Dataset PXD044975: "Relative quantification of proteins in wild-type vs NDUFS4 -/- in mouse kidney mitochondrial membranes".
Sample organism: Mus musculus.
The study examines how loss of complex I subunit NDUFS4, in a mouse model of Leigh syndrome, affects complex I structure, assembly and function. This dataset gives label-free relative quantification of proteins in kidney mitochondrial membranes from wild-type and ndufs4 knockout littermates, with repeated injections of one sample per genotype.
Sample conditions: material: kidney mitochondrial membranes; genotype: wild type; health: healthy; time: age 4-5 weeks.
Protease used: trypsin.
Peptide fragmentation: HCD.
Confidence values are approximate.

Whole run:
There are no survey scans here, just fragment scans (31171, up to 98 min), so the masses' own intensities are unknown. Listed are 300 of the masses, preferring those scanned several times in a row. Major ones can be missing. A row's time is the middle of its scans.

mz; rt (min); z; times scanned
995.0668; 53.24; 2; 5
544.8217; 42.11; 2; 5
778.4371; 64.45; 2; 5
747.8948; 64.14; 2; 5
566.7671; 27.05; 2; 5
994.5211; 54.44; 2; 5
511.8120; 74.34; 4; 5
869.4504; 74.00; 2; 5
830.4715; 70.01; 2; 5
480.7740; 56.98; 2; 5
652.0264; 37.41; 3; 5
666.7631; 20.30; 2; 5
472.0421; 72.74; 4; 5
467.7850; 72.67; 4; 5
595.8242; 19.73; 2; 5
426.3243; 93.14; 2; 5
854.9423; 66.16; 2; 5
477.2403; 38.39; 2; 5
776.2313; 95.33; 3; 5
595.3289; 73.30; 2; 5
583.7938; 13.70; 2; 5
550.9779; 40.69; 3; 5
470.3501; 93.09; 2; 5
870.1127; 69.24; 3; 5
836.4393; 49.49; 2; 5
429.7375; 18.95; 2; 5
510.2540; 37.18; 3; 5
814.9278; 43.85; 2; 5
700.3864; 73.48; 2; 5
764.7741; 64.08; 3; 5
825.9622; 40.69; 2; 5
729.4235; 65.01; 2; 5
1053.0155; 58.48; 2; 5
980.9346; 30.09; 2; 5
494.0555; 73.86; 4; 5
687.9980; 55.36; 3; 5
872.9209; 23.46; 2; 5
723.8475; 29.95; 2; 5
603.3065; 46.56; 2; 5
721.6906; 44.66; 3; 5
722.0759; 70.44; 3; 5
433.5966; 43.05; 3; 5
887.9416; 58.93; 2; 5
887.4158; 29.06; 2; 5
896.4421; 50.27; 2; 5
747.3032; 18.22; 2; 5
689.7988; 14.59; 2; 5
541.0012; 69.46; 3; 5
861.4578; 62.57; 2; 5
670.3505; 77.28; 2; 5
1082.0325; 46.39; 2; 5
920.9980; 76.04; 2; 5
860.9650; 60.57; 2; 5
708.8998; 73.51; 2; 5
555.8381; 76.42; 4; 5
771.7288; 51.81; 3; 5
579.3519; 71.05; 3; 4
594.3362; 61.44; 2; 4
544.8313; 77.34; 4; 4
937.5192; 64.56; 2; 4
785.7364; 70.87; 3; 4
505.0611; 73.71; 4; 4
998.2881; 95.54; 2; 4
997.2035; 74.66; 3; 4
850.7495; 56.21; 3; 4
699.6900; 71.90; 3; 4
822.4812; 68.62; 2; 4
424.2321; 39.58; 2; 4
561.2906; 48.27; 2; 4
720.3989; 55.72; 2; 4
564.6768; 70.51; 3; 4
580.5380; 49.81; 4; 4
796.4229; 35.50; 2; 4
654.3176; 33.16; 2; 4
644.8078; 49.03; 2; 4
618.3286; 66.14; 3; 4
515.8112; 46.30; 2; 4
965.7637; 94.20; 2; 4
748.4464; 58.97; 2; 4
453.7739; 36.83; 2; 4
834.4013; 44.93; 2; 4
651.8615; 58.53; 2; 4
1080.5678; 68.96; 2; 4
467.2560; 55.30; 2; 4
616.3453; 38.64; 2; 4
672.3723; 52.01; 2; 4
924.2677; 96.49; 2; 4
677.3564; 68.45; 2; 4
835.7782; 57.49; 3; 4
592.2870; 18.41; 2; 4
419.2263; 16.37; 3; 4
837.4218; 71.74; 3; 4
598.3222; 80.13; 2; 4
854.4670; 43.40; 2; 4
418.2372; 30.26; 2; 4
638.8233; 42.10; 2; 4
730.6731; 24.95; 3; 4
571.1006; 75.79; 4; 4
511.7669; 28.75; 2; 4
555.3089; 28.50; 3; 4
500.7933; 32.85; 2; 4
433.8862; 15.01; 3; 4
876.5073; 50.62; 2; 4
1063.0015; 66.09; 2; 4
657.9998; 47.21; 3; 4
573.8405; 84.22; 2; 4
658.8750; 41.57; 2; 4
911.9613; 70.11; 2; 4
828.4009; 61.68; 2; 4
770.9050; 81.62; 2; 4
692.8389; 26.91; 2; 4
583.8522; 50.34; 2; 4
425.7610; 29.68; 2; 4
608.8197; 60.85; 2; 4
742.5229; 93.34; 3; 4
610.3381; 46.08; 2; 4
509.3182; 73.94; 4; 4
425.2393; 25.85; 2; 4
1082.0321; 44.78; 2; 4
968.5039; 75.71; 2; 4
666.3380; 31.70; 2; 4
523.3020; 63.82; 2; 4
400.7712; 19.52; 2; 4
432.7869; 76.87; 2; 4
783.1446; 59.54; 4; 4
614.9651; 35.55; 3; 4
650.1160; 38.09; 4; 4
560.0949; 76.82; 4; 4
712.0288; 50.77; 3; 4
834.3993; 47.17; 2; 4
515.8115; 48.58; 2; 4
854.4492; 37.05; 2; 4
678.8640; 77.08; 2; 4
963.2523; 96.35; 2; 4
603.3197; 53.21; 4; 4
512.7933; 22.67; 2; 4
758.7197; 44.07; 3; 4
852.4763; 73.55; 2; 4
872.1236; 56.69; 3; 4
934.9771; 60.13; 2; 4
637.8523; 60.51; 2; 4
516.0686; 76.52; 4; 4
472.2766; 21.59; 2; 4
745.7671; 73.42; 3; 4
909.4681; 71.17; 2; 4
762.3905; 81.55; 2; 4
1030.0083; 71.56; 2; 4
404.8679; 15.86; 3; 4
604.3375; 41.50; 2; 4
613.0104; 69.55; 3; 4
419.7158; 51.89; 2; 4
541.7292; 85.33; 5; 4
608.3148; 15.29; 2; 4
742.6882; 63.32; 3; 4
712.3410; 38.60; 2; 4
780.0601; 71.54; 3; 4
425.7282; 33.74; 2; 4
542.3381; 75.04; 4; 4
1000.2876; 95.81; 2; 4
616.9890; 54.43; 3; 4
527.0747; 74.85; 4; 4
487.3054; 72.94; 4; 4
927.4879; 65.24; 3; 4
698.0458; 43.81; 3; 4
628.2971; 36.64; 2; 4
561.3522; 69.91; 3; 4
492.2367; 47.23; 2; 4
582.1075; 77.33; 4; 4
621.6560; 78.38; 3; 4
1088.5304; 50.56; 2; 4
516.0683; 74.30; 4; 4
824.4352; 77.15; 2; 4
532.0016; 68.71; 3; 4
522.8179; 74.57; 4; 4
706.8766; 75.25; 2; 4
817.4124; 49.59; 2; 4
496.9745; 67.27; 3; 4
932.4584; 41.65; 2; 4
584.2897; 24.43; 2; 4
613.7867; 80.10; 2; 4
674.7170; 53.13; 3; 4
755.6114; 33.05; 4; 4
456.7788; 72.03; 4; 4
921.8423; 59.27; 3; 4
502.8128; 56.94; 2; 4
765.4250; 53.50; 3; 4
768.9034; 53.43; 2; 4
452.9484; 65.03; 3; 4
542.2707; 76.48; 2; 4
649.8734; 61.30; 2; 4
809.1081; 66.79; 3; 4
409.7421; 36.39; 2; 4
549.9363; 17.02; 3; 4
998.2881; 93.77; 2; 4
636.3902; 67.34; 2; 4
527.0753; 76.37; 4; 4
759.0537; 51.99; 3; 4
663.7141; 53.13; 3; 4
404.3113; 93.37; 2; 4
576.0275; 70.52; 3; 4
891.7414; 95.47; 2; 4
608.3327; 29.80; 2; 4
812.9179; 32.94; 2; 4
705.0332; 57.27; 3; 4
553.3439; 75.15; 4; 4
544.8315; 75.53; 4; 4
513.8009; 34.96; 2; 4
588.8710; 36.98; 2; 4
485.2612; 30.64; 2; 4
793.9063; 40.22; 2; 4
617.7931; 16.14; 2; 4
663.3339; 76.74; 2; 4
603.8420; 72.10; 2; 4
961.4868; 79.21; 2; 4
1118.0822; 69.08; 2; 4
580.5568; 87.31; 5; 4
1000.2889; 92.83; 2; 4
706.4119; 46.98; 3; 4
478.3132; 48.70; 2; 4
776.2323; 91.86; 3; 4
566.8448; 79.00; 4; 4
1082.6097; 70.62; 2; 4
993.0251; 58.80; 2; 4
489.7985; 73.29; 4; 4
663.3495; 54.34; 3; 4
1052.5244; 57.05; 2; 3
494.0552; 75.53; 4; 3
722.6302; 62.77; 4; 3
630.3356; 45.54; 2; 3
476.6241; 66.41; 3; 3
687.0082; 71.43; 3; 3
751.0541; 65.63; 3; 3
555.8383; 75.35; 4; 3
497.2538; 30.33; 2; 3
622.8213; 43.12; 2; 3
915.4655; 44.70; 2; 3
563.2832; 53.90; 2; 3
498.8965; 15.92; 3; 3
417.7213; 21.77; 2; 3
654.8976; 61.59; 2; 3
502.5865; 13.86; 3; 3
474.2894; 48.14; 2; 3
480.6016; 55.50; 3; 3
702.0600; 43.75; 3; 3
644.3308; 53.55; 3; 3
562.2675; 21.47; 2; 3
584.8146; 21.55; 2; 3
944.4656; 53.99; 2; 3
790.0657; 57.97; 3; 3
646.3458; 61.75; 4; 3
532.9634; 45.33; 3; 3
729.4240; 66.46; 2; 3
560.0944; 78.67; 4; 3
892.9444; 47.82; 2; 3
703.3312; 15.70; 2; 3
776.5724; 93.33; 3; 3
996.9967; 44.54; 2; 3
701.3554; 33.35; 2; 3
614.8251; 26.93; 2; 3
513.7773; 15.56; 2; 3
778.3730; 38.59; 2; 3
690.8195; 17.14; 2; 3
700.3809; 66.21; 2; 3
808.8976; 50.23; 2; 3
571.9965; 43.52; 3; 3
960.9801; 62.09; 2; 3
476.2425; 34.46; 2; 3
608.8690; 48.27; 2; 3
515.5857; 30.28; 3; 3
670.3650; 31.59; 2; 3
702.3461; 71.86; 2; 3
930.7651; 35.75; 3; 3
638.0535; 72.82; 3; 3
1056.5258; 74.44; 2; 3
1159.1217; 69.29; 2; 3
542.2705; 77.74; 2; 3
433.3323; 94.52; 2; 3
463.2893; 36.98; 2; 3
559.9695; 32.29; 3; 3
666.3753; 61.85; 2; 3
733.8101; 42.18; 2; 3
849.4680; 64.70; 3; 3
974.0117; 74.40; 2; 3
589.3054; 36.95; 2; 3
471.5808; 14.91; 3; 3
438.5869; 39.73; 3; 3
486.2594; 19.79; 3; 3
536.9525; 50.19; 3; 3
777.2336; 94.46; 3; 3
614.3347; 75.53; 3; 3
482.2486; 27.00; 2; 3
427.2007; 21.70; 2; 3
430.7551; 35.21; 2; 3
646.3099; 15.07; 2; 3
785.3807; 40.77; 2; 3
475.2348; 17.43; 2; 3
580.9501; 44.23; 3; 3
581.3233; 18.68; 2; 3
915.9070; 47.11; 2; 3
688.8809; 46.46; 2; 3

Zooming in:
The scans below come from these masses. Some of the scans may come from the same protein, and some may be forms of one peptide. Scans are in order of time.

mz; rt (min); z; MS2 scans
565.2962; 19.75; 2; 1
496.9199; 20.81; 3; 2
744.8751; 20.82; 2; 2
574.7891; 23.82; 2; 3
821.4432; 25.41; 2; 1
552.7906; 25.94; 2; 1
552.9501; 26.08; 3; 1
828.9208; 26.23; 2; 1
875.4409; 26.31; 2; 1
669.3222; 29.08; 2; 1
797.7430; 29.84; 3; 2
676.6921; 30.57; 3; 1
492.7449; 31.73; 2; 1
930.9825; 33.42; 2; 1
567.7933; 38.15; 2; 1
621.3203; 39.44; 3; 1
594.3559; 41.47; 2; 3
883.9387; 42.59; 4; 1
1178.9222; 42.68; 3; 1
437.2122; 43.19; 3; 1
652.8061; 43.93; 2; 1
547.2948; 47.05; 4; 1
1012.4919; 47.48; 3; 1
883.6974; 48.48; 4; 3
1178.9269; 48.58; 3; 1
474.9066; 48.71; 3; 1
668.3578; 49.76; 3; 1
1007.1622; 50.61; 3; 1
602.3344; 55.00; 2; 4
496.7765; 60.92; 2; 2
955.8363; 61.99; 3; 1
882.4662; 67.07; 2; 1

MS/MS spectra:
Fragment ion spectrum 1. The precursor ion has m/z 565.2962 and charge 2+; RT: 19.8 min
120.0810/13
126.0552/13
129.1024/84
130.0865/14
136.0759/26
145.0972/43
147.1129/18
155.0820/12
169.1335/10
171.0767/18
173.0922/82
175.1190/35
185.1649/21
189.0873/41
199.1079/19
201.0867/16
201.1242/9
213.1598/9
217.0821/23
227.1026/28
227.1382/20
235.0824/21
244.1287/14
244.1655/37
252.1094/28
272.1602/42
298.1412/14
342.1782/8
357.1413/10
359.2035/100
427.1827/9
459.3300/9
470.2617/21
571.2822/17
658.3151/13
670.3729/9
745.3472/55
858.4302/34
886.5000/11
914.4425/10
Proposed peptide: TAVISSPDPSR
Reliability: very strong
Protein: Acyl-coenzyme A synthetase ACSM2, mitochondrial (Acsm2, Q8K0L3)
Peak annotations: 145.0972 -> a2, 155.0820 -> b2-H2O, 173.0922 -> b2, 175.1190 -> y1, 185.1649 -> int(VI-CO), 201.1242 -> int(IS), 213.1598 -> int(VI), 244.1655 -> a3, 272.1602 -> b3, 342.1782 -> y3-NH3, 359.2035 -> y3, 571.2822 -> y5, 658.3151 -> y6, 745.3472 -> y7, 858.4302 -> y8

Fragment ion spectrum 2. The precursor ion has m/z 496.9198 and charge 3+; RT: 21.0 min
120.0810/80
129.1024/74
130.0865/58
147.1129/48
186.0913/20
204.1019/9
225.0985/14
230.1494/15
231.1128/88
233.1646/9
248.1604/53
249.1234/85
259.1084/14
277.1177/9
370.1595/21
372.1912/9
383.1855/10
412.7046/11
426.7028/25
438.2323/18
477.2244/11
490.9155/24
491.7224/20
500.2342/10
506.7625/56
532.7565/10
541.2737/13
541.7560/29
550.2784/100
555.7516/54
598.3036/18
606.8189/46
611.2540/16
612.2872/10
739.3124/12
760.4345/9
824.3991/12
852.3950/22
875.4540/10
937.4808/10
Proposed peptide: EFLSHDRDQLTK
Reliability: very strong
Protein: Acyl-coenzyme A synthetase ACSM2, mitochondrial (Acsm2, Q8K0L3)
Peak annotations: 120.0810 -> imm. F, 129.1024 -> y1-H2O, 130.0865 -> y1-NH3, 147.1129 -> y1, 225.0985 -> int(SH), 230.1494 -> y2-H2O, 248.1604 -> y2, 249.1234 -> a2, 259.1084 -> b2-H2O, 277.1177 -> b2, 372.1912 -> b3-H2O, 438.2323 -> y7²⁺, 490.9155 -> p-H2O³⁺, 491.7224 -> b8-H2O²⁺, 506.7625 -> y8²⁺, 541.2737 -> y9-H2O²⁺, 550.2784 -> y9²⁺, 555.7516 -> b9-H2O²⁺, 598.3036 -> y10-NH3²⁺, 606.8189 -> y10²⁺, 760.4345 -> y6, 875.4540 -> y7

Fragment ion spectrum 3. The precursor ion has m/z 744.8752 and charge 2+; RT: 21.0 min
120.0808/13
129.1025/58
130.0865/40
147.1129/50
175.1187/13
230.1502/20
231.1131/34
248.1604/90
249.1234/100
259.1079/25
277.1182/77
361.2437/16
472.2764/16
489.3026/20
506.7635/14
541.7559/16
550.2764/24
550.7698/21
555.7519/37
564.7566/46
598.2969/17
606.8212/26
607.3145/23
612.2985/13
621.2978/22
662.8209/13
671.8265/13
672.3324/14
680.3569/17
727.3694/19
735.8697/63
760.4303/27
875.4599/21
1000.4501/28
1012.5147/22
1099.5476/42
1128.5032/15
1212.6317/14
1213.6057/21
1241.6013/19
The same neutral mass as scan 2, in a different charge state and at about the same time. The peaks in common include that scan's b2, y1, y2, y6, y7, y8²⁺, y9²⁺ and y10²⁺.
Proposed peptide: EFLSHDRDQLTK
Reliability: very strong
Protein: Acyl-coenzyme A synthetase ACSM2, mitochondrial (Acsm2, Q8K0L3)
Peak annotations: 120.0808 -> imm. F, 129.1025 -> y1-H2O, 130.0865 -> y1-NH3, 147.1129 -> y1, 230.1502 -> y2-H2O, 248.1604 -> y2, 249.1234 -> a2, 259.1079 -> b2-H2O, 277.1182 -> b2, 361.2437 -> y3, 472.2764 -> y4-NH3, 489.3026 -> y4, 506.7635 -> y8²⁺, 550.2764 -> y9²⁺, 555.7519 -> b9-H2O²⁺, 564.7566 -> b9²⁺, 606.8212 -> y10²⁺, 612.2985 -> b10-H2O²⁺, 621.2978 -> b10²⁺, 662.8209 -> b11-H2O²⁺, 671.8265 -> b11²⁺, 672.3324 -> b11²⁺ isotope, 680.3569 -> y11²⁺, 735.8697 -> p-H2O²⁺, 760.4303 -> y6, 875.4599 -> y7, 1000.4501 -> b8, 1012.5147 -> y8, 1099.5476 -> y9, 1128.5032 -> b9, 1212.6317 -> y10, 1241.6013 -> b10

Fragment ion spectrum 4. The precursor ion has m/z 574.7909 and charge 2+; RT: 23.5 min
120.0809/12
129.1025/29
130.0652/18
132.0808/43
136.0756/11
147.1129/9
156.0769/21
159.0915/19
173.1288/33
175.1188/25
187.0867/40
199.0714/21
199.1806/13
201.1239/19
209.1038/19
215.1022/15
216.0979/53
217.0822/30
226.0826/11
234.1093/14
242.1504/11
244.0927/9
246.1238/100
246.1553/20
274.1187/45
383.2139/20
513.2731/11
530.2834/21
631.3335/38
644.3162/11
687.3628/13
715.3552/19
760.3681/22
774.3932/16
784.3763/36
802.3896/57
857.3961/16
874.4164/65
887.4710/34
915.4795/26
Proposed peptide: IRENMASLQS
Reliability: very strong
Protein: Very long-chain specific acyl-CoA dehydrogenase, mitochondrial (Acadvl, P50544)
Peak annotations: 216.0979 -> y2-H2O, 217.0822 -> y2-NH3, 234.1093 -> y2, 513.2731 -> b4, 644.3162 -> b5, 687.3628 -> a6, 715.3552 -> b6, 774.3932 -> a7, 784.3763 -> b7-H2O, 802.3896 -> b7, 915.4795 -> b8

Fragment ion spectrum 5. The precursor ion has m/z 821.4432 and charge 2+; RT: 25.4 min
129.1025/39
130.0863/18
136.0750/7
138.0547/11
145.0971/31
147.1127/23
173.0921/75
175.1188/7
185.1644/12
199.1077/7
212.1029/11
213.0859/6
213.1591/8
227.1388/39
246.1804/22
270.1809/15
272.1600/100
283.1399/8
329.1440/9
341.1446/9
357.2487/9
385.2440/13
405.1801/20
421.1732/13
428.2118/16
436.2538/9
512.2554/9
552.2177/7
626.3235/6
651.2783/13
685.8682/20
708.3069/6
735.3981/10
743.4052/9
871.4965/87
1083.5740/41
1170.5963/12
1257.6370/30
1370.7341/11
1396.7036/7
Relative to scan 1, this peptide measures about 512.29 Da heavier. The peaks in common include scan 1's b2 and b3. Moved by the same mass: scan 1's y3 to 871.4965 (y8 here), y5 to 1083.5740 (y10 here), y6 to 1170.5963 (y11 here), y7 to 1257.6370 (y12 here), y8 to 1370.7341 (y13 here).
Proposed peptide: TAVISSPDPSRGEVVK
Reliability: very strong
Protein: Acyl-coenzyme A synthetase ACSM2, mitochondrial (Acsm2, Q8K0L3)
Peak annotations: 129.1025 -> y1-H2O, 130.0863 -> y1-NH3, 145.0971 -> a2, 147.1127 -> y1, 173.0921 -> b2, 185.1644 -> int(VI-CO), 213.0859 -> int(PD), 213.1591 -> int(VI), 246.1804 -> y2, 272.1600 -> b3, 357.2487 -> a4, 385.2440 -> b4, 436.2538 -> y8²⁺, 626.3235 -> int(PSRGEV), 685.8682 -> y13²⁺, 735.3981 -> y14²⁺, 871.4965 -> y8, 1083.5740 -> y10, 1170.5963 -> y11, 1257.6370 -> y12, 1370.7341 -> y13, 1396.7036 -> b14

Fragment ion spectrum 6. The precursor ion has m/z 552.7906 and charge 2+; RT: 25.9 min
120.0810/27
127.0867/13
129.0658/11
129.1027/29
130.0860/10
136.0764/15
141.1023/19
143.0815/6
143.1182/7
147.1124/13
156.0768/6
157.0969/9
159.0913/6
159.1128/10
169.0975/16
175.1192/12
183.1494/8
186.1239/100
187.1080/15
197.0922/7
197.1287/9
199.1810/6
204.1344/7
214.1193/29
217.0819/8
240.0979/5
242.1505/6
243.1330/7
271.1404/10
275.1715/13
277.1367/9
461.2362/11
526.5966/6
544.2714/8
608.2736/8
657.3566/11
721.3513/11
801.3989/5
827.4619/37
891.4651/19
Proposed peptide: NVGLLM[Oxidation]GEAGK
Reliability: very strong
Protein: Very long-chain specific acyl-CoA dehydrogenase, mitochondrial (Acadvl, P50544)
Peak annotations: 129.0658 -> int(AG), 129.1027 -> y1-H2O, 130.0860 -> y1-NH3, 147.1124 -> y1, 157.0969 -> int(VG), 186.1239 -> a2, 187.1080 -> y2-NH3, 197.0922 -> b2-NH3, 204.1344 -> y2, 214.1193 -> b2, 271.1404 -> b3, 275.1715 -> y3, 461.2362 -> y5, 544.2714 -> p-NH3²⁺, 608.2736 -> y6, 657.3566 -> y7-CH4SO, 721.3513 -> y7, 827.4619 -> y9-CH4SO, 891.4651 -> y9

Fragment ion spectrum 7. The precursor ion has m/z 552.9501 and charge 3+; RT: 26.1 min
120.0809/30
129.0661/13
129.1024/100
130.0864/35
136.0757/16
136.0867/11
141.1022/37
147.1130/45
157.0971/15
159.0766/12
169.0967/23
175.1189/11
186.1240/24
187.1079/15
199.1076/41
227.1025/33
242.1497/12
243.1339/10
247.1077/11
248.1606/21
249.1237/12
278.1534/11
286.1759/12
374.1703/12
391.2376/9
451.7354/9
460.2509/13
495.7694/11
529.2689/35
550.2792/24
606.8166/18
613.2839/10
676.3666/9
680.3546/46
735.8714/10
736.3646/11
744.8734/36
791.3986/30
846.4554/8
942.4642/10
Relative to scan 2, this peptide measures about 168.09 Da heavier. Recurring here: scan 2's y1, y2, y9²⁺ and y10²⁺.
Proposed peptide: APEFLSHDRDQLTK
Reliability: strong
Protein: Acyl-coenzyme A synthetase ACSM2, mitochondrial (Acsm2, Q8K0L3)
Peak annotations: 120.0809 -> imm. F, 129.1024 -> y1-H2O, 130.0864 -> y1-NH3, 141.1022 -> a2, 147.1130 -> y1, 169.0967 -> b2, 248.1606 -> y2, 374.1703 -> int(PEF), 529.2689 -> y13³⁺, 550.2792 -> y9²⁺, 606.8166 -> y10²⁺, 680.3546 -> y11²⁺, 735.8714 -> y12-H2O²⁺, 736.3646 -> y12-NH3²⁺, 744.8734 -> y12²⁺

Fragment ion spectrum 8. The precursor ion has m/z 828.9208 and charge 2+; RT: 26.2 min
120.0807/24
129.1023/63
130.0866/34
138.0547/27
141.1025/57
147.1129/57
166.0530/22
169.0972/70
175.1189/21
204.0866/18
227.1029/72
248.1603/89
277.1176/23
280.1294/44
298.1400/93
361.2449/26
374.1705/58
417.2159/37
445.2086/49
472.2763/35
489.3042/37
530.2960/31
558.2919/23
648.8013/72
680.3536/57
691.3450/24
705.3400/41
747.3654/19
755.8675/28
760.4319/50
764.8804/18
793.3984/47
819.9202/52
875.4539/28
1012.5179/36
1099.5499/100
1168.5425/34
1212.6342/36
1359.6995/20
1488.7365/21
The same neutral mass as scan 7, in a different charge state and at about the same time. Shared peaks include scan 7's b2, y1, y2 and y11²⁺.
Proposed peptide: APEFLSHDRDQLTK
Reliability: very strong
Protein: Acyl-coenzyme A synthetase ACSM2, mitochondrial (Acsm2, Q8K0L3)
Peak annotations: 120.0807 -> imm. F, 129.1023 -> y1-H2O, 130.0866 -> y1-NH3, 141.1025 -> a2, 147.1129 -> y1, 169.0972 -> b2, 227.1029 -> int(PE), 248.1603 -> y2, 277.1176 -> int(EF), 280.1294 -> b3-H2O, 298.1400 -> b3, 361.2449 -> y3, 374.1705 -> int(PEF), 417.2159 -> a4, 445.2086 -> b4, 472.2763 -> y4-NH3, 489.3042 -> y4, 530.2960 -> a5, 558.2919 -> b5, 648.8013 -> b11²⁺, 680.3536 -> y11²⁺, 705.3400 -> b12²⁺, 755.8675 -> b13²⁺, 760.4319 -> y6, 793.3984 -> y13²⁺, 819.9202 -> p-H2O²⁺, 875.4539 -> y7, 1012.5179 -> y8, 1099.5499 -> y9, 1168.5425 -> b10, 1212.6342 -> y10, 1359.6995 -> y11, 1488.7365 -> y12

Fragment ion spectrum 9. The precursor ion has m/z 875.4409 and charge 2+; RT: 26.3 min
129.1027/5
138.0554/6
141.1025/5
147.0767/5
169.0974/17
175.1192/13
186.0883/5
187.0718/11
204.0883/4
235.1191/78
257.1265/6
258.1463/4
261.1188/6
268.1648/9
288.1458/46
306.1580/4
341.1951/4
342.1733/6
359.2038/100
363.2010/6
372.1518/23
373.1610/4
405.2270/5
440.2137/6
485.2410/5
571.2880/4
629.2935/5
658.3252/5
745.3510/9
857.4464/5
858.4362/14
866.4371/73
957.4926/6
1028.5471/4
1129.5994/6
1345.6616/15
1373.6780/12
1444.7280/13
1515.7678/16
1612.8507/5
Against scan 1, this peptide measures about 620.29 Da heavier. Shared peaks include that scan's y1, y3, y5, y6, y7 and y8.
Proposed peptide: HPAVSETAVISSPDPSR
Reliability: very strong
Protein: Acyl-coenzyme A synthetase ACSM2, mitochondrial (Acsm2, Q8K0L3)
Peak annotations: 141.1025 -> int(PA-CO), 169.0974 -> int(PA), 175.1192 -> y1, 235.1191 -> b2, 258.1463 -> int(AVS), 268.1648 -> int(PAV), 288.1458 -> b3-H2O, 306.1580 -> b3, 341.1951 -> y3-H2O, 342.1733 -> y3-NH3, 359.2038 -> y3, 405.2270 -> b4, 571.2880 -> y5, 658.3252 -> y6, 745.3510 -> y7, 858.4362 -> y8, 866.4371 -> p-H2O²⁺, 957.4926 -> y9, 1028.5471 -> y10, 1129.5994 -> y11, 1345.6616 -> y13, 1373.6780 -> b14-H2O, 1444.7280 -> y14, 1515.7678 -> y15

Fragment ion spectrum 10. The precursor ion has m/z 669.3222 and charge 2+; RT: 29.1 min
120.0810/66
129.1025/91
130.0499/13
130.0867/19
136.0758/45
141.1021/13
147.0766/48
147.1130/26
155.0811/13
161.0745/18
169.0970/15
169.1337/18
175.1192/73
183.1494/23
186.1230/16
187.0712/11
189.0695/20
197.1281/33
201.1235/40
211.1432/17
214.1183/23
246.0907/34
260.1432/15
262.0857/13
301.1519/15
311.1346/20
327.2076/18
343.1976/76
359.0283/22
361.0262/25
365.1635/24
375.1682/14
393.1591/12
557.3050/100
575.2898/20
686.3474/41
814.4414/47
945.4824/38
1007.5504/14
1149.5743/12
Proposed peptide: GMGFMKEPGVER
Reliability: very strong
Protein: Very long-chain specific acyl-CoA dehydrogenase, mitochondrial (Acadvl, P50544)
Peak annotations: 120.0810 -> imm. F, 155.0811 -> int(PG), 161.0745 -> a2, 175.1192 -> y1, 189.0695 -> b2, 246.0907 -> b3, 260.1432 -> int(MK), 365.1635 -> a4, 393.1591 -> b4, 557.3050 -> y5, 575.2898 -> y10²⁺, 686.3474 -> y6, 814.4414 -> y7, 945.4824 -> y8, 1149.5743 -> y10

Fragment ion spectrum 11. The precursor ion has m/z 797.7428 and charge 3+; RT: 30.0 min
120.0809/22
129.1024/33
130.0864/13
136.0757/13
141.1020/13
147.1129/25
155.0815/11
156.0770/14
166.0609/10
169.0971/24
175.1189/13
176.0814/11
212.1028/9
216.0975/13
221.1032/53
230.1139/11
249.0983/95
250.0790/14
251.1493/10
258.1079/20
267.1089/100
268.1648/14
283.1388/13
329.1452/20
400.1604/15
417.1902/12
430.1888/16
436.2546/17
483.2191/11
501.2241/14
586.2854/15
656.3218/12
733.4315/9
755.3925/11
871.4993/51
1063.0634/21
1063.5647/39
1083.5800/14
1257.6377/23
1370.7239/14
Against scan 5, this peptide measures about 749.33 Da heavier. The peaks in common include that scan's y1, y8, y8²⁺, y10, y12 and y13.
Proposed peptide: EHPAVSETAVISSPDPSRGEVVK
Reliability: strong
Protein: Acyl-coenzyme A synthetase ACSM2, mitochondrial (Acsm2, Q8K0L3)
Peak annotations: 129.1024 -> y1-H2O, 130.0864 -> y1-NH3, 141.1020 -> int(PA-CO), 147.1129 -> y1, 169.0971 -> int(PA), 249.0983 -> b2-H2O, 267.1089 -> b2, 268.1648 -> int(PAV), 417.1902 -> b4-H2O, 436.2546 -> y8²⁺, 871.4993 -> y8, 1063.0634 -> y21²⁺, 1063.5647 -> y21²⁺ isotope, 1083.5800 -> y10, 1257.6377 -> y12, 1370.7239 -> y13

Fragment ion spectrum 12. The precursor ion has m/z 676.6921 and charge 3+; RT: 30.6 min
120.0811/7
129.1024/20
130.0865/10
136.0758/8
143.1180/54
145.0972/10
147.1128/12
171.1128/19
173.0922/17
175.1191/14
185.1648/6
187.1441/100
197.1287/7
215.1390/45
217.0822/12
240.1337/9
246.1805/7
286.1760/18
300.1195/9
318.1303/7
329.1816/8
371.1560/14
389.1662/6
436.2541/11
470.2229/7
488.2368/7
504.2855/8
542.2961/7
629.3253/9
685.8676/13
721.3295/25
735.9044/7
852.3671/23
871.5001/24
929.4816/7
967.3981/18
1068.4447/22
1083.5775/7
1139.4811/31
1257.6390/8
Relative to scan 11, the neutral mass is about 363.15 Da lighter. Shared peaks include that scan's y1, y8, y8²⁺, y10 and y12.
Proposed peptide: AVSETAVISSPDPSRGEVVK
Reliability: strong
Protein: Acyl-coenzyme A synthetase ACSM2, mitochondrial (Acsm2, Q8K0L3)
Peak annotations: 129.1024 -> y1-H2O, 130.0865 -> y1-NH3, 143.1180 -> a2, 147.1128 -> y1, 171.1128 -> b2, 240.1337 -> b3-H2O, 246.1805 -> y2, 300.1195 -> int(SPD), 318.1303 -> int(SET), 389.1662 -> int(SETA), 436.2541 -> y8²⁺, 470.2229 -> b5-H2O, 488.2368 -> b5, 542.2961 -> y10²⁺, 629.3253 -> y12²⁺, 685.8676 -> y13²⁺, 871.5001 -> y8, 929.4816 -> y18²⁺, 1083.5775 -> y10, 1257.6390 -> y12

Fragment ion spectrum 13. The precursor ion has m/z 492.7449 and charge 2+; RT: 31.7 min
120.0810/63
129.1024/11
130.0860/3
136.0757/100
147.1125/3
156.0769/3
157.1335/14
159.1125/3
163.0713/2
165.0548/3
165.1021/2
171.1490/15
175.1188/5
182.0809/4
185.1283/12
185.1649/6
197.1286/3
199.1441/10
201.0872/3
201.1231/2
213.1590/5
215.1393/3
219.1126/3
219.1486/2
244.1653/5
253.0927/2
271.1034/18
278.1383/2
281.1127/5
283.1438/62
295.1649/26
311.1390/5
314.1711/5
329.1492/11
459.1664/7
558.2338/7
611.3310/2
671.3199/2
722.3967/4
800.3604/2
Proposed peptide: LAEIVGMHD
Reliability: very strong
Protein: Very long-chain specific acyl-CoA dehydrogenase, mitochondrial (Acadvl, P50544)
Peak annotations: 157.1335 -> a2, 185.1283 -> b2, 253.0927 -> y2-H2O, 271.1034 -> y2, 314.1711 -> b3, 459.1664 -> y4, 558.2338 -> y5, 671.3199 -> y6, 800.3604 -> y7

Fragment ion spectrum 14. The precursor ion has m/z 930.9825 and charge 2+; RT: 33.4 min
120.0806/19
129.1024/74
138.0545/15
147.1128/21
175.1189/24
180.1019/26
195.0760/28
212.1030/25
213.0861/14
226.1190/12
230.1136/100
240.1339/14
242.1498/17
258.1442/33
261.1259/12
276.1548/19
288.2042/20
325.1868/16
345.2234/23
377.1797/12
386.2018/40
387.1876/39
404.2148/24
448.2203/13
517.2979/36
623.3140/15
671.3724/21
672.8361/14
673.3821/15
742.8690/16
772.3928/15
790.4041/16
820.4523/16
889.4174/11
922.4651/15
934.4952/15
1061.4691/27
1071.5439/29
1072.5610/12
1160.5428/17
Proposed peptide: TQFGDKIHNFGVIQEK
Reliability: very strong
Protein: Very long-chain specific acyl-CoA dehydrogenase, mitochondrial (Acadvl, P50544)
Peak annotations: 120.0806 -> imm. F, 129.1024 -> y1-H2O, 147.1128 -> y1, 212.1030 -> b2-H2O, 213.0861 -> b2-NH3, 230.1136 -> b2, 242.1498 -> int(IQ), 258.1442 -> y2-H2O, 276.1548 -> y2, 377.1797 -> b3, 386.2018 -> y3-H2O, 387.1876 -> y3-NH3, 404.2148 -> y3, 448.2203 -> int(FGDK), 517.2979 -> y4, 623.3140 -> b11²⁺, 672.8361 -> b12²⁺, 673.3821 -> y6, 772.3928 -> b7-H2O, 790.4041 -> b7, 820.4523 -> y7, 922.4651 -> p-NH3²⁺, 934.4952 -> y8, 1071.5439 -> y9

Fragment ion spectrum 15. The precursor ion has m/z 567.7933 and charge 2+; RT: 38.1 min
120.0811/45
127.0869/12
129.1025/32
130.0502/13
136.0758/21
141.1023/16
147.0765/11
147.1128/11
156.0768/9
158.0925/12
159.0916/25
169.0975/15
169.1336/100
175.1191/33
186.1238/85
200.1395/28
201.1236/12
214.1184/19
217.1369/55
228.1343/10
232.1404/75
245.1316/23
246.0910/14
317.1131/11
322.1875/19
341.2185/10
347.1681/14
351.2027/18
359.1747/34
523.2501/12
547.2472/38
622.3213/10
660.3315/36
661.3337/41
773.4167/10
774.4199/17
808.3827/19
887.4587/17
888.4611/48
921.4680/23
Proposed peptide: NVLGEVGDGFK
Reliability: strong
Protein: Very long-chain specific acyl-CoA dehydrogenase, mitochondrial (Acadvl, P50544)
Peak annotations: 120.0811 -> imm. F, 129.1025 -> y1-H2O, 147.1128 -> y1, 186.1238 -> a2, 214.1184 -> b2, 351.2027 -> y3, 523.2501 -> y5, 622.3213 -> y6, 808.3827 -> y8, 921.4680 -> y9

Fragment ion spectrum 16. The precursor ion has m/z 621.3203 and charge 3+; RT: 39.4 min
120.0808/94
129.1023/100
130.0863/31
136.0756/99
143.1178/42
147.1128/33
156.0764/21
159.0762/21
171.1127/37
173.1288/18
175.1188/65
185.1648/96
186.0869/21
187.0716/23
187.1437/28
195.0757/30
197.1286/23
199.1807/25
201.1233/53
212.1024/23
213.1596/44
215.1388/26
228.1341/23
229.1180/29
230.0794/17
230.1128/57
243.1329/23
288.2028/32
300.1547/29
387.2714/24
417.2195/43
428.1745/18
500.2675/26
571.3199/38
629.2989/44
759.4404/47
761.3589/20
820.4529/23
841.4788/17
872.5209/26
Proposed peptide: TQFGDKIHN[Deamidated]FGVIQEK
Reliability: weak
Protein: Very long-chain specific acyl-CoA dehydrogenase, mitochondrial (Acadvl, P50544), if the peptide is right
Peak annotations: 120.0808 -> imm. F, 129.1023 -> y1-H2O, 130.0863 -> y1-NH3, 147.1128 -> y1, 212.1024 -> b2-H2O, 230.1128 -> b2, 500.2675 -> y4-NH3, 820.4529 -> y7

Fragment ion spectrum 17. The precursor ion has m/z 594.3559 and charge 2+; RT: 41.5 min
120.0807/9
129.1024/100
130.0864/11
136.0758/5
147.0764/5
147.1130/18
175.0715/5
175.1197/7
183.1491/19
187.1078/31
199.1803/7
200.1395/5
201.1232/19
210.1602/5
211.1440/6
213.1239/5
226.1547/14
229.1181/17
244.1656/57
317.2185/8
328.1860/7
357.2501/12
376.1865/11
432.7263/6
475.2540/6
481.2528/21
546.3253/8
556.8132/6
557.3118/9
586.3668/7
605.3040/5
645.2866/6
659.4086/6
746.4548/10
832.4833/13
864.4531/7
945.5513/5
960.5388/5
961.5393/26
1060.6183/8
Proposed peptide: KVEFVLDLPK
Reliability: strong
Protein: Acyl-coenzyme A synthetase ACSM2, mitochondrial (Acsm2, Q8K0L3)
Peak annotations: 120.0807 -> imm. F, 129.1024 -> y1-H2O, 130.0864 -> y1-NH3, 147.1130 -> y1, 210.1602 -> b2-H2O, 211.1440 -> b2-NH3, 226.1547 -> y2-H2O, 244.1656 -> y2, 328.1860 -> int(VLD), 357.2501 -> y3, 376.1865 -> int(VEF), 475.2540 -> int(VEFV), 960.5388 -> y8

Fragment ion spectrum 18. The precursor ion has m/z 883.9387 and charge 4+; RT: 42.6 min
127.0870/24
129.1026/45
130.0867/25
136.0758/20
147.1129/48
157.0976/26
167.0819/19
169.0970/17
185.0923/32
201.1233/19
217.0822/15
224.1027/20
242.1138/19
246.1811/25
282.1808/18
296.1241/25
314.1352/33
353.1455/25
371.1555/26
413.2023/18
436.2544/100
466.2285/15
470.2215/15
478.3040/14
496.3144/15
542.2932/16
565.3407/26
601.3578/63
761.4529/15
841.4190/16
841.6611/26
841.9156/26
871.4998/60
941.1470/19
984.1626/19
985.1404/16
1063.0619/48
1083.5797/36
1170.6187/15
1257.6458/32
Against scan 11, this peptide measures about 1141.52 Da heavier. The peaks in common include that scan's y1, y8, y8²⁺, y10, y12 and y21²⁺.
Proposed peptide: IGPSEVEN[Deamidated]ALMEHPAVSETAVISSPDPSRGEVVK
Reliability: moderate
Other candidates: IGPSEVENALMEHPAVSETAVISSPDPSRGEVVK at M+1, very weak
Either deamidation, or the instrument picked a heavier isotope.
Protein: Acyl-coenzyme A synthetase ACSM2, mitochondrial (Acsm2, Q8K0L3), if the peptide is right
Peak annotations, assuming the first: 129.1026 -> y1-H2O, 130.0867 -> y1-NH3, 147.1129 -> y1, 157.0976 -> int(PS-CO), 167.0819 -> int(PS-H2O), 169.0970 -> int(PA), 185.0923 -> int(PS), 201.1233 -> int(IS), 217.0822 -> int(SE), 224.1027 -> int(GPS-H2O), 242.1138 -> int(GPS), 246.1811 -> y2, 296.1241 -> int(PSE-H2O), 314.1352 -> int(PSE), 371.1555 -> int(GPSE), 413.2023 -> int(PSEV), 436.2544 -> y8²⁺, 466.2285 -> b5-H2O, 542.2932 -> y10²⁺, 841.4190 -> y24³⁺, 871.4998 -> y8, 941.1470 -> y27³⁺, 984.1626 -> y28³⁺, 1063.0619 -> y21²⁺, 1083.5797 -> y10, 1170.6187 -> y11, 1257.6458 -> y12

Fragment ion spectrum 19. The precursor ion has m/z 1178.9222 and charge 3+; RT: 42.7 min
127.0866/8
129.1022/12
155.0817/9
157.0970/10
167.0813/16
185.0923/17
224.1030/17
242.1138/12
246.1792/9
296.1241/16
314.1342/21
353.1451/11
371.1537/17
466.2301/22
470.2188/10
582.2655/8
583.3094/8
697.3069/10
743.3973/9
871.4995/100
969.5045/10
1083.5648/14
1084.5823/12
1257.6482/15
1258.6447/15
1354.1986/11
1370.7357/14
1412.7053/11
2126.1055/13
Proposed peptide: IGPSEVEN[Deamidated]ALMEHPAVSETAVISSPDPSRGEVVK at M+2
Reliability: weak
Protein: Acyl-coenzyme A synthetase ACSM2, mitochondrial (Acsm2, Q8K0L3), if the peptide is right
Peak annotations: 127.0866 -> int(GP-CO), 129.1022 -> y1-H2O, 155.0817 -> int(GP), 157.0970 -> int(PS-CO), 167.0813 -> int(PS-H2O), 185.0923 -> int(PS), 224.1030 -> int(GPS-H2O), 242.1138 -> int(GPS), 246.1792 -> y2, 296.1241 -> int(PSE-H2O), 314.1342 -> int(PSE), 371.1537 -> int(GPSE), 466.2301 -> b5-H2O, 583.3094 -> b6, 871.4995 -> y8, 969.5045 -> y9-NH3, 1083.5648 -> y10, 1257.6482 -> y12, 1258.6447 -> y12 isotope, 1370.7357 -> y13

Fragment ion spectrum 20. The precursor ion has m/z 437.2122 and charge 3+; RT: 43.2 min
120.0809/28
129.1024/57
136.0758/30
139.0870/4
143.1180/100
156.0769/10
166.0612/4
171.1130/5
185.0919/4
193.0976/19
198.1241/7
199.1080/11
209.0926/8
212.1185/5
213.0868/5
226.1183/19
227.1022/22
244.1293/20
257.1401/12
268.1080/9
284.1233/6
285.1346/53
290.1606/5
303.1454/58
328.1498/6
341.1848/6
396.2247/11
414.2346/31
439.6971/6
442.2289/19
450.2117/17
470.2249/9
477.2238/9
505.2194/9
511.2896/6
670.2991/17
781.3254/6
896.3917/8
Proposed peptide: GIKDPEGYFHF
Reliability: very strong
Protein: Acyl-coenzyme A synthetase ACSM2, mitochondrial (Acsm2, Q8K0L3)
Peak annotations: 120.0809 -> imm. F, 136.0758 -> imm. Y, 143.1180 -> a2, 171.1130 -> b2, 185.0919 -> int(DP-CO), 199.1080 -> b4-NH3²⁺, 209.0926 -> int(PE-H2O), 213.0868 -> int(DP), 227.1022 -> int(PE), 244.1293 -> int(KD), 284.1233 -> int(PEG), 285.1346 -> y2-H2O, 303.1454 -> y2, 341.1848 -> int(KDP), 396.2247 -> b4-H2O, 414.2346 -> b4, 439.6971 -> y7-H2O²⁺, 450.2117 -> y3, 470.2249 -> int(KDPE), 505.2194 -> int(GYFH), 511.2896 -> b5, 670.2991 -> y5, 781.3254 -> y6-H2O, 896.3917 -> y7

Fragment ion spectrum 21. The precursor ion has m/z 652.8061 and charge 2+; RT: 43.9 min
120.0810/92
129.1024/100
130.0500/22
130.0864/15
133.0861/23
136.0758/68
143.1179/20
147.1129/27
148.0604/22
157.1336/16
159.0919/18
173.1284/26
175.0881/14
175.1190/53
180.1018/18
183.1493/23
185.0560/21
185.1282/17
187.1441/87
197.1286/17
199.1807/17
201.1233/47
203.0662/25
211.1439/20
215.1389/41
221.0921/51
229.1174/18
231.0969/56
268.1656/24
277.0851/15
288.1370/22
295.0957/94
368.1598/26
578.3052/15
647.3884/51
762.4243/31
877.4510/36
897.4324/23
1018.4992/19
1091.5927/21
Proposed peptide: IGPSEVENALM[Oxidation]E
Reliability: moderate
Protein: Acyl-coenzyme A synthetase ACSM2, mitochondrial (Acsm2, Q8K0L3), if the peptide is right
Peak annotations: 130.0500 -> y1-H2O, 143.1179 -> a2, 148.0604 -> y1, 231.0969 -> y2-CH4SO, 268.1656 -> b3, 277.0851 -> y2-H2O, 295.0957 -> y2, 897.4324 -> b9

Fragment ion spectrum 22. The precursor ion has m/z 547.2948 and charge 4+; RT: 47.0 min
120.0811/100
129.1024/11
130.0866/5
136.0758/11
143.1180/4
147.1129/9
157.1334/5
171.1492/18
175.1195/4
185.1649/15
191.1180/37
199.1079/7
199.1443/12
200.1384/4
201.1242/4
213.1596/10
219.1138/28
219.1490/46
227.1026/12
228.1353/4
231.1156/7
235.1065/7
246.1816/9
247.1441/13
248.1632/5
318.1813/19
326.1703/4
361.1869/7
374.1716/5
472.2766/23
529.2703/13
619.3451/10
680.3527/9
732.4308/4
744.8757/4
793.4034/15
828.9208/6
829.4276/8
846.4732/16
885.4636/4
Compared with scan 7, the neutral mass is about 529.32 Da heavier. Shared peaks include scan 7's y1, y2, y11²⁺, y12²⁺ and y13³⁺.
Proposed peptide: AFVVLAPEFLSHDRDQLTK
Reliability: very strong
Protein: Acyl-coenzyme A synthetase ACSM2, mitochondrial (Acsm2, Q8K0L3)
Peak annotations: 120.0811 -> imm. F, 129.1024 -> y1-H2O, 130.0866 -> y1-NH3, 147.1129 -> y1, 171.1492 -> int(VV-CO), 185.1649 -> int(VL-CO), 191.1180 -> a2, 199.1079 -> int(PE-CO), 199.1443 -> int(VV), 201.1242 -> int(LS), 213.1596 -> int(VL), 219.1138 -> b2, 219.1490 -> int(FV-CO), 227.1026 -> int(PE), 247.1441 -> int(FV), 248.1632 -> y2, 318.1813 -> b3, 374.1716 -> int(PEF), 472.2766 -> y4-NH3, 529.2703 -> y13³⁺, 680.3527 -> y11²⁺, 744.8757 -> y12²⁺, 793.4034 -> y13²⁺, 828.9208 -> y14²⁺, 829.4276 -> y14²⁺ isotope, 885.4636 -> y15²⁺

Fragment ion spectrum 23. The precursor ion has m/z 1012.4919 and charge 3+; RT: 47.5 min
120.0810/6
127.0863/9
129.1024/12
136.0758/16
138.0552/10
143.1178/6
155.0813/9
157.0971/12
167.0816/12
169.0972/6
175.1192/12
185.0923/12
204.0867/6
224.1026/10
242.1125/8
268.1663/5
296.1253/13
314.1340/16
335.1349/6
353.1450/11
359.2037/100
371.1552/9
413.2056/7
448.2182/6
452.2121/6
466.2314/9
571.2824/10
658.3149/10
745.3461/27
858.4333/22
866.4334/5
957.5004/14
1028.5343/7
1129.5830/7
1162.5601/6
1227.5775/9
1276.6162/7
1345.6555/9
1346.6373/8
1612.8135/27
Relative to scan 9, this peptide measures about 1285.59 Da heavier. The peaks in common include scan 9's y5, y6, y7, y8, y9, y10, y11 and y13.
Proposed peptide: IGPSEVENALM[Oxidation]EHPAVSETAVISSPDPSR
Reliability: very strong
Protein: Acyl-coenzyme A synthetase ACSM2, mitochondrial (Acsm2, Q8K0L3)
Peak annotations: 127.0863 -> int(GP-CO), 143.1178 -> a2, 155.0813 -> int(GP), 157.0971 -> int(PS-CO), 167.0816 -> int(PS-H2O), 169.0972 -> int(PA), 175.1192 -> y1, 185.0923 -> int(PS), 224.1026 -> int(GPS-H2O), 242.1125 -> int(GPS), 268.1663 -> b3, 296.1253 -> int(PSE-H2O), 314.1340 -> int(PSE), 359.2037 -> y3, 371.1552 -> int(GPSE), 413.2056 -> int(PSEV), 466.2314 -> b5-H2O, 571.2824 -> y5, 658.3149 -> y6, 745.3461 -> y7, 858.4333 -> y8, 866.4334 -> y17-H2O²⁺, 957.5004 -> y9, 1028.5343 -> y10, 1129.5830 -> y11, 1162.5601 -> y22²⁺, 1276.6162 -> y24²⁺, 1345.6555 -> y13, 1612.8135 -> y16

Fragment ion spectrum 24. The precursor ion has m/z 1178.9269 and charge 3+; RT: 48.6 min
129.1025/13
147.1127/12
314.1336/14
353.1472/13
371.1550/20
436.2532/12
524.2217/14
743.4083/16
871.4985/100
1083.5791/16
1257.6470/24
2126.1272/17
Proposed peptide: IGPSEVENALMEHPAVSETAVISSPDPSRGEVVK at M+3
Reliability: weak
Other candidates: IGPSEVEN[Deamidated]ALMEHPAVSETAVISSPDPSRGEVVK at M+2, very weak
Either deamidation, or the instrument picked a heavier isotope.
Protein: Acyl-coenzyme A synthetase ACSM2, mitochondrial (Acsm2, Q8K0L3), if the peptide is right
Peak annotations, assuming the first: 129.1025 -> y1-H2O, 147.1127 -> y1, 314.1336 -> int(PSE), 371.1550 -> int(GPSE), 436.2532 -> y8²⁺, 871.4985 -> y8, 1083.5791 -> y10, 1257.6470 -> y12

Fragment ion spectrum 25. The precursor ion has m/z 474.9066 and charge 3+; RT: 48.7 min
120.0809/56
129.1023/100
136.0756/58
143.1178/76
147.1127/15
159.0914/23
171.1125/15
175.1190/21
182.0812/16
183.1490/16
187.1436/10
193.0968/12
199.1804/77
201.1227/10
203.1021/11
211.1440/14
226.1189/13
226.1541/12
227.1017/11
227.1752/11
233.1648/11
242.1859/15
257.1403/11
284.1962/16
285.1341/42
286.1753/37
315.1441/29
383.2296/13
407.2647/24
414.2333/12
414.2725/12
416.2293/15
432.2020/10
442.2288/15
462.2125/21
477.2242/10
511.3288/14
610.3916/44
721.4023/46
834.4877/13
Relative to scan 20, this peptide measures about 113.08 Da heavier. The peaks in common include scan 20's b2 and b4. Moved by the same mass: that scan's y2 to 416.2293 (y3 here).
Proposed peptide: GIKDPEGYFHFI
Reliability: weak
Protein: Acyl-coenzyme A synthetase ACSM2, mitochondrial (Acsm2, Q8K0L3), if the peptide is right
Peak annotations: 120.0809 -> imm. F, 136.0756 -> imm. Y, 143.1178 -> a2, 171.1125 -> b2, 414.2333 -> b4, 416.2293 -> y3, 432.2020 -> int(FHF)

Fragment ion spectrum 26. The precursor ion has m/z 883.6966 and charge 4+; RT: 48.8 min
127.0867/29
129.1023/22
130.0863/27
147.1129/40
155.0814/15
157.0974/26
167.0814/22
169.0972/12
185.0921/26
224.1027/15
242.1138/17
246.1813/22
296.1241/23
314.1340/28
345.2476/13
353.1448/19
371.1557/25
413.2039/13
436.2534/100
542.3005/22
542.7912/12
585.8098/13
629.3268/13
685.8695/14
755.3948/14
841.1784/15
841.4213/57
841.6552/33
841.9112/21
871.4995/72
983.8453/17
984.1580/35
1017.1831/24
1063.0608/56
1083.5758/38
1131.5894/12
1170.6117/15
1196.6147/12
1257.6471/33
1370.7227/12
Compared with scan 11, this peptide measures about 1140.55 Da heavier. Shared peaks include that scan's y1, y8, y8²⁺, y10, y12, y13 and y21²⁺.
Proposed peptide: IGPSEVENALMEHPAVSETAVISSPDPSRGEVVK
Reliability: strong
Protein: Acyl-coenzyme A synthetase ACSM2, mitochondrial (Acsm2, Q8K0L3)
Peak annotations: 127.0867 -> int(GP-CO), 129.1023 -> y1-H2O, 130.0863 -> y1-NH3, 147.1129 -> y1, 155.0814 -> int(GP), 157.0974 -> int(PS-CO), 167.0814 -> int(PS-H2O), 169.0972 -> int(PA), 185.0921 -> int(PS), 224.1027 -> int(GPS-H2O), 242.1138 -> int(GPS), 246.1813 -> y2, 296.1241 -> int(PSE-H2O), 314.1340 -> int(PSE), 345.2476 -> y3, 371.1557 -> int(GPSE), 413.2039 -> int(PSEV), 436.2534 -> y8²⁺, 585.8098 -> y11²⁺, 629.3268 -> y12²⁺, 685.8695 -> y13²⁺, 841.4213 -> y24³⁺, 871.4995 -> y8, 1063.0608 -> y21²⁺, 1083.5758 -> y10, 1131.5894 -> y22²⁺, 1170.6117 -> y11, 1257.6471 -> y12, 1370.7227 -> y13

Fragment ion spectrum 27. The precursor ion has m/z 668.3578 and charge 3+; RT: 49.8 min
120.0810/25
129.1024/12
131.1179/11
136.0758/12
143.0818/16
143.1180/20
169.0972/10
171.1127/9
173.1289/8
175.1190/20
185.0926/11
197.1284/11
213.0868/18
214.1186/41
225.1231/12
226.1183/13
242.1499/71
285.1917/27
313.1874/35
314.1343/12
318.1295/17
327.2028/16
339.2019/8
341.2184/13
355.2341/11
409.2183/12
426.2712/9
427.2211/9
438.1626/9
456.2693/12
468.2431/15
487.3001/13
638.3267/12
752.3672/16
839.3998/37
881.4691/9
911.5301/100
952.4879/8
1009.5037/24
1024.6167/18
Proposed peptide: LQVPSELGGLGLSNTQYAR
Reliability: very strong
Protein: Very long-chain specific acyl-CoA dehydrogenase, mitochondrial (Acadvl, P50544)
Peak annotations: 136.0758 -> imm. Y, 175.1190 -> y1, 225.1231 -> b2-NH3, 242.1499 -> b2, 314.1343 -> int(PSE), 341.2184 -> b3, 409.2183 -> y3, 427.2211 -> int(PSEL), 638.3267 -> y5, 752.3672 -> y6, 839.3998 -> y7, 881.4691 -> b9, 952.4879 -> y8, 1009.5037 -> y9

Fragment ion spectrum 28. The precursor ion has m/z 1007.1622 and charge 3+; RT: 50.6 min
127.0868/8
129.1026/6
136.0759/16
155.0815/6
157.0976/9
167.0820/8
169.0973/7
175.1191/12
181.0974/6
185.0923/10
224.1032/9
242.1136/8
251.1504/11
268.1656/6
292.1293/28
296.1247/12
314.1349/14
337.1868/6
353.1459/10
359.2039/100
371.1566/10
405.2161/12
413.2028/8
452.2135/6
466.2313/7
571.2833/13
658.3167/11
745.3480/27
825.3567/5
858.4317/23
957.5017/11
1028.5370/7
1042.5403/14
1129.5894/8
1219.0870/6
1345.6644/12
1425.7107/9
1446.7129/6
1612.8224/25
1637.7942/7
Against scan 23, this peptide measures about 15.99 Da lighter. Shared peaks include scan 23's y6, y7, y8, y9, y10, y11, y13 and y16.
Proposed peptide: IGPSEVENALMEHPAVSETAVISSPDPSR
Reliability: strong
Protein: Acyl-coenzyme A synthetase ACSM2, mitochondrial (Acsm2, Q8K0L3)
Peak annotations: 127.0868 -> int(GP-CO), 155.0815 -> int(GP), 157.0976 -> int(PS-CO), 167.0820 -> int(PS-H2O), 169.0973 -> int(PA), 175.1191 -> y1, 185.0923 -> int(PS), 224.1032 -> int(GPS-H2O), 242.1136 -> int(GPS), 268.1656 -> b3, 296.1247 -> int(PSE-H2O), 314.1349 -> int(PSE), 337.1868 -> b4-H2O, 359.2039 -> y3, 371.1566 -> int(GPSE), 413.2028 -> int(PSEV), 466.2313 -> b5-H2O, 571.2833 -> y5, 658.3167 -> y6, 745.3480 -> y7, 858.4317 -> y8, 957.5017 -> y9, 1028.5370 -> y10, 1129.5894 -> y11, 1219.0870 -> y23²⁺, 1345.6644 -> y13, 1612.8224 -> y16

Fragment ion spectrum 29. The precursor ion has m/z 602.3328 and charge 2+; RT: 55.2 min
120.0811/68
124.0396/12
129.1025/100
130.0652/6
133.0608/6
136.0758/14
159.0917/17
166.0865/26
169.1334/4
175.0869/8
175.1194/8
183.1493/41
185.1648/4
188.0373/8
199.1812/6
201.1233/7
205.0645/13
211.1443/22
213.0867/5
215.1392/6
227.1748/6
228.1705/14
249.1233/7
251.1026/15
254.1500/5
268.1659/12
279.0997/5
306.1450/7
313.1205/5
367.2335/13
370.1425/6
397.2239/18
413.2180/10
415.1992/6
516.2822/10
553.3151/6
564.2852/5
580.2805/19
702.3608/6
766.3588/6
Proposed peptide: VKPIWPIGM[Oxidation]F
Reliability: very strong
Protein: Acyl-coenzyme A synthetase ACSM2, mitochondrial (Acsm2, Q8K0L3)
Peak annotations: 120.0811 -> imm. F, 159.0917 -> imm. W, 166.0865 -> y1, 211.1443 -> b2-NH3, 228.1705 -> b2, 249.1233 -> y2-CH4SO, 268.1659 -> int(PIG), 306.1450 -> y3-CH4SO, 313.1205 -> y2, 370.1425 -> y3, 397.2239 -> int(PIW), 415.1992 -> int(PIGM[Oxidation]), 516.2822 -> y5-CH4SO, 580.2805 -> y5, 702.3608 -> y6-CH4SO, 766.3588 -> y6

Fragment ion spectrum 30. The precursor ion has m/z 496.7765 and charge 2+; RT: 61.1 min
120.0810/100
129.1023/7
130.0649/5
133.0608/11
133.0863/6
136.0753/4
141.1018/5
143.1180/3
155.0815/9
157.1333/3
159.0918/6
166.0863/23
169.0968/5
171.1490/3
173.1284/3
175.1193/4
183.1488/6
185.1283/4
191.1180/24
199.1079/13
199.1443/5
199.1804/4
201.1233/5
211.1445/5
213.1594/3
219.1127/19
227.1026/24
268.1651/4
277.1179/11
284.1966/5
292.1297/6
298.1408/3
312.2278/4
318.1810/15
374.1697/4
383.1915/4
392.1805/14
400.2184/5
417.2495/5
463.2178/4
Proposed peptide: AFVVLAPEF
Reliability: very strong
Protein: Acyl-coenzyme A synthetase ACSM2, mitochondrial (Acsm2, Q8K0L3)
Peak annotations: 120.0810 -> imm. F, 141.1018 -> int(AP-CO), 157.1333 -> int(LA-CO), 166.0863 -> y1, 169.0968 -> int(AP), 171.1490 -> int(VV-CO), 185.1283 -> int(LA), 191.1180 -> a2, 199.1079 -> int(PE-CO), 199.1443 -> int(VV), 213.1594 -> int(VL), 219.1127 -> b2, 227.1026 -> int(PE), 277.1179 -> y2-H2O, 284.1966 -> int(VLA), 298.1408 -> int(APE), 312.2278 -> int(VVL), 318.1810 -> b3, 374.1697 -> y3-H2O, 392.1805 -> y3, 417.2495 -> b4, 463.2178 -> y4

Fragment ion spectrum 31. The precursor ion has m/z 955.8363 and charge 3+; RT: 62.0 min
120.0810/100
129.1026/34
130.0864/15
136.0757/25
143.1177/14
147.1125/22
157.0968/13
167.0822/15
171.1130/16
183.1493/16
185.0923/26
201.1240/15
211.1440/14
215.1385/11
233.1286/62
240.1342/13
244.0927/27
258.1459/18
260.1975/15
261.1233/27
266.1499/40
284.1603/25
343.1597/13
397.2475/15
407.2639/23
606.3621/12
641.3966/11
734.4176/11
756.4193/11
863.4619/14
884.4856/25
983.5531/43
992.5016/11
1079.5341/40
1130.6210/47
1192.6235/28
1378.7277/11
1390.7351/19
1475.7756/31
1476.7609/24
Proposed peptide: KGQLTIDQVFPYPSVLSEEQAQFLK
Reliability: very strong
Protein: Very long-chain specific acyl-CoA dehydrogenase, mitochondrial (Acadvl, P50544)
Peak annotations: 120.0810 -> imm. F, 129.1026 -> y1-H2O, 130.0864 -> y1-NH3, 136.0757 -> imm. Y, 147.1125 -> y1, 157.0968 -> int(PS-CO), 167.0822 -> int(PS-H2O), 185.0923 -> int(PS), 201.1240 -> int(LS), 215.1385 -> int(LT), 233.1286 -> int(PY-CO), 244.0927 -> int(DQ), 260.1975 -> y2, 261.1233 -> int(PY), 266.1499 -> int(PSV-H2O), 284.1603 -> int(PSV), 343.1597 -> int(DQV), 397.2475 -> int(PSVL), 407.2639 -> y3, 606.3621 -> y5, 641.3966 -> b6, 734.4176 -> y6, 756.4193 -> b7, 863.4619 -> y7, 884.4856 -> b8, 983.5531 -> b9, 992.5016 -> y8, 1079.5341 -> y9, 1130.6210 -> b10, 1192.6235 -> y10, 1378.7277 -> y12, 1390.7351 -> b12, 1475.7756 -> y13

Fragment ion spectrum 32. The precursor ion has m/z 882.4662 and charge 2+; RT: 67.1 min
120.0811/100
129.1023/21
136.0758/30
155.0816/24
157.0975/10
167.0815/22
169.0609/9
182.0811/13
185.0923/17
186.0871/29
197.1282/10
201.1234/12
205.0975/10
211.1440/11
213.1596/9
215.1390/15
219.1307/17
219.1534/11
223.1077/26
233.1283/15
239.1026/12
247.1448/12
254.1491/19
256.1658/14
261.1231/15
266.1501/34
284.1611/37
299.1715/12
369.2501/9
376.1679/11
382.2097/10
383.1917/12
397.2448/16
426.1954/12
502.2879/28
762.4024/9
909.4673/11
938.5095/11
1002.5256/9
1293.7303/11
Proposed peptide: GQLTIDQVFPYPSVLS
Reliability: strong
Protein: Very long-chain specific acyl-CoA dehydrogenase, mitochondrial (Acadvl, P50544)
Peak annotations: 120.0811 -> imm. F, 136.0758 -> imm. Y, 157.0975 -> int(PS-CO), 167.0815 -> int(PS-H2O), 169.0609 -> b2-NH3, 185.0923 -> int(PS), 186.0871 -> b2, 197.1282 -> int(LT-H2O), 201.1234 -> y2-H2O, 213.1596 -> int(VL), 215.1390 -> int(LT), 219.1307 -> y2, 233.1283 -> int(PY-CO), 247.1448 -> int(VF), 261.1231 -> int(PY), 266.1501 -> int(PSV-H2O), 284.1611 -> int(PSV), 299.1715 -> b3, 382.2097 -> b4-H2O, 383.1917 -> b4-NH3, 397.2448 -> int(PSVL), 502.2879 -> y5, 762.4024 -> y7, 909.4673 -> y8, 1002.5256 -> b9

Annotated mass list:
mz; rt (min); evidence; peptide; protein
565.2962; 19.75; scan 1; TAVISSPDPSR; Acsm2
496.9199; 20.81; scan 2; EFLSHDRDQLTK; Acsm2
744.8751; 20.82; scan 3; EFLSHDRDQLTK; Acsm2
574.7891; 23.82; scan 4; IRENMASLQS; Acadvl
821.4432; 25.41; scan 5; TAVISSPDPSRGEVVK; Acsm2
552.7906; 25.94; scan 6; NVGLLM[Oxidation]GEAGK; Acadvl
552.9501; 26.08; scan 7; APEFLSHDRDQLTK; Acsm2
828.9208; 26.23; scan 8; APEFLSHDRDQLTK; Acsm2
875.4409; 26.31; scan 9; HPAVSETAVISSPDPSR; Acsm2
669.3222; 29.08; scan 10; GMGFMKEPGVER; Acadvl
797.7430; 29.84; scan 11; EHPAVSETAVISSPDPSRGEVVK; Acsm2
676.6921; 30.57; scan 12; AVSETAVISSPDPSRGEVVK; Acsm2
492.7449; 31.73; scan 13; LAEIVGMHD; Acadvl
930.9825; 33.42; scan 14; TQFGDKIHNFGVIQEK; Acadvl
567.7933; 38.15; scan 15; NVLGEVGDGFK; Acadvl
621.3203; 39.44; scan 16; TQFGDKIHN[Deamidated]FGVIQEK (only a guess); Acadvl, if the peptide is right
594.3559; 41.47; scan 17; KVEFVLDLPK; Acsm2
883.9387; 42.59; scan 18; IGPSEVEN[Deamidated]ALMEHPAVSETAVISSPDPSRGEVVK (uncertain); Acsm2, if the peptide is right
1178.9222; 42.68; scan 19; IGPSEVEN[Deamidated]ALMEHPAVSETAVISSPDPSRGEVVK at M+2 (uncertain); Acsm2, if the peptide is right
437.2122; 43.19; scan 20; GIKDPEGYFHF; Acsm2
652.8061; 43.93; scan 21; IGPSEVENALM[Oxidation]E (uncertain); Acsm2, if the peptide is right
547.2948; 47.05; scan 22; AFVVLAPEFLSHDRDQLTK; Acsm2
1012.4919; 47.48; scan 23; IGPSEVENALM[Oxidation]EHPAVSETAVISSPDPSR; Acsm2
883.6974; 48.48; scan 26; IGPSEVENALMEHPAVSETAVISSPDPSRGEVVK; Acsm2
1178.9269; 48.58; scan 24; IGPSEVENALMEHPAVSETAVISSPDPSRGEVVK at M+3 (only a guess); Acsm2, if the peptide is right
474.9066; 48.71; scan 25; GIKDPEGYFHFI (uncertain); Acsm2, if the peptide is right
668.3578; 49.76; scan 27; LQVPSELGGLGLSNTQYAR; Acadvl
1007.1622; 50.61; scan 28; IGPSEVENALMEHPAVSETAVISSPDPSR; Acsm2
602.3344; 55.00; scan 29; VKPIWPIGM[Oxidation]F; Acsm2
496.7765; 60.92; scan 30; AFVVLAPEF; Acsm2
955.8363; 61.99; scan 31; KGQLTIDQVFPYPSVLSEEQAQFLK; Acadvl
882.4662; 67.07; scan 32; GQLTIDQVFPYPSVLS; Acadvl

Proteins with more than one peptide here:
- Scans 1, 2, 3, 5, 7, 8, 9, 11, 12, 17, 20, 22, 23, 26, 28, 29 and 30: 14 peptides of Acyl-coenzyme A synthetase ACSM2, mitochondrial (Acsm2, Q8K0L3). These scans cover residues 415-424, 449-459, 474-526 and 544-553 of its 575 residues. Scans 18, 19, 21, 24 and 25 may belong here too.
- Scans 4, 6, 10, 13, 14, 15, 27, 31 and 32: 9 peptides of Very long-chain specific acyl-CoA dehydrogenase, mitochondrial (Acadvl, P50544). These scans cover residues 80-104, 145-172, 322-332, 368-383, 440-451, 498-508 and 615-624 of its 656 residues. Scan 16 may belong here too.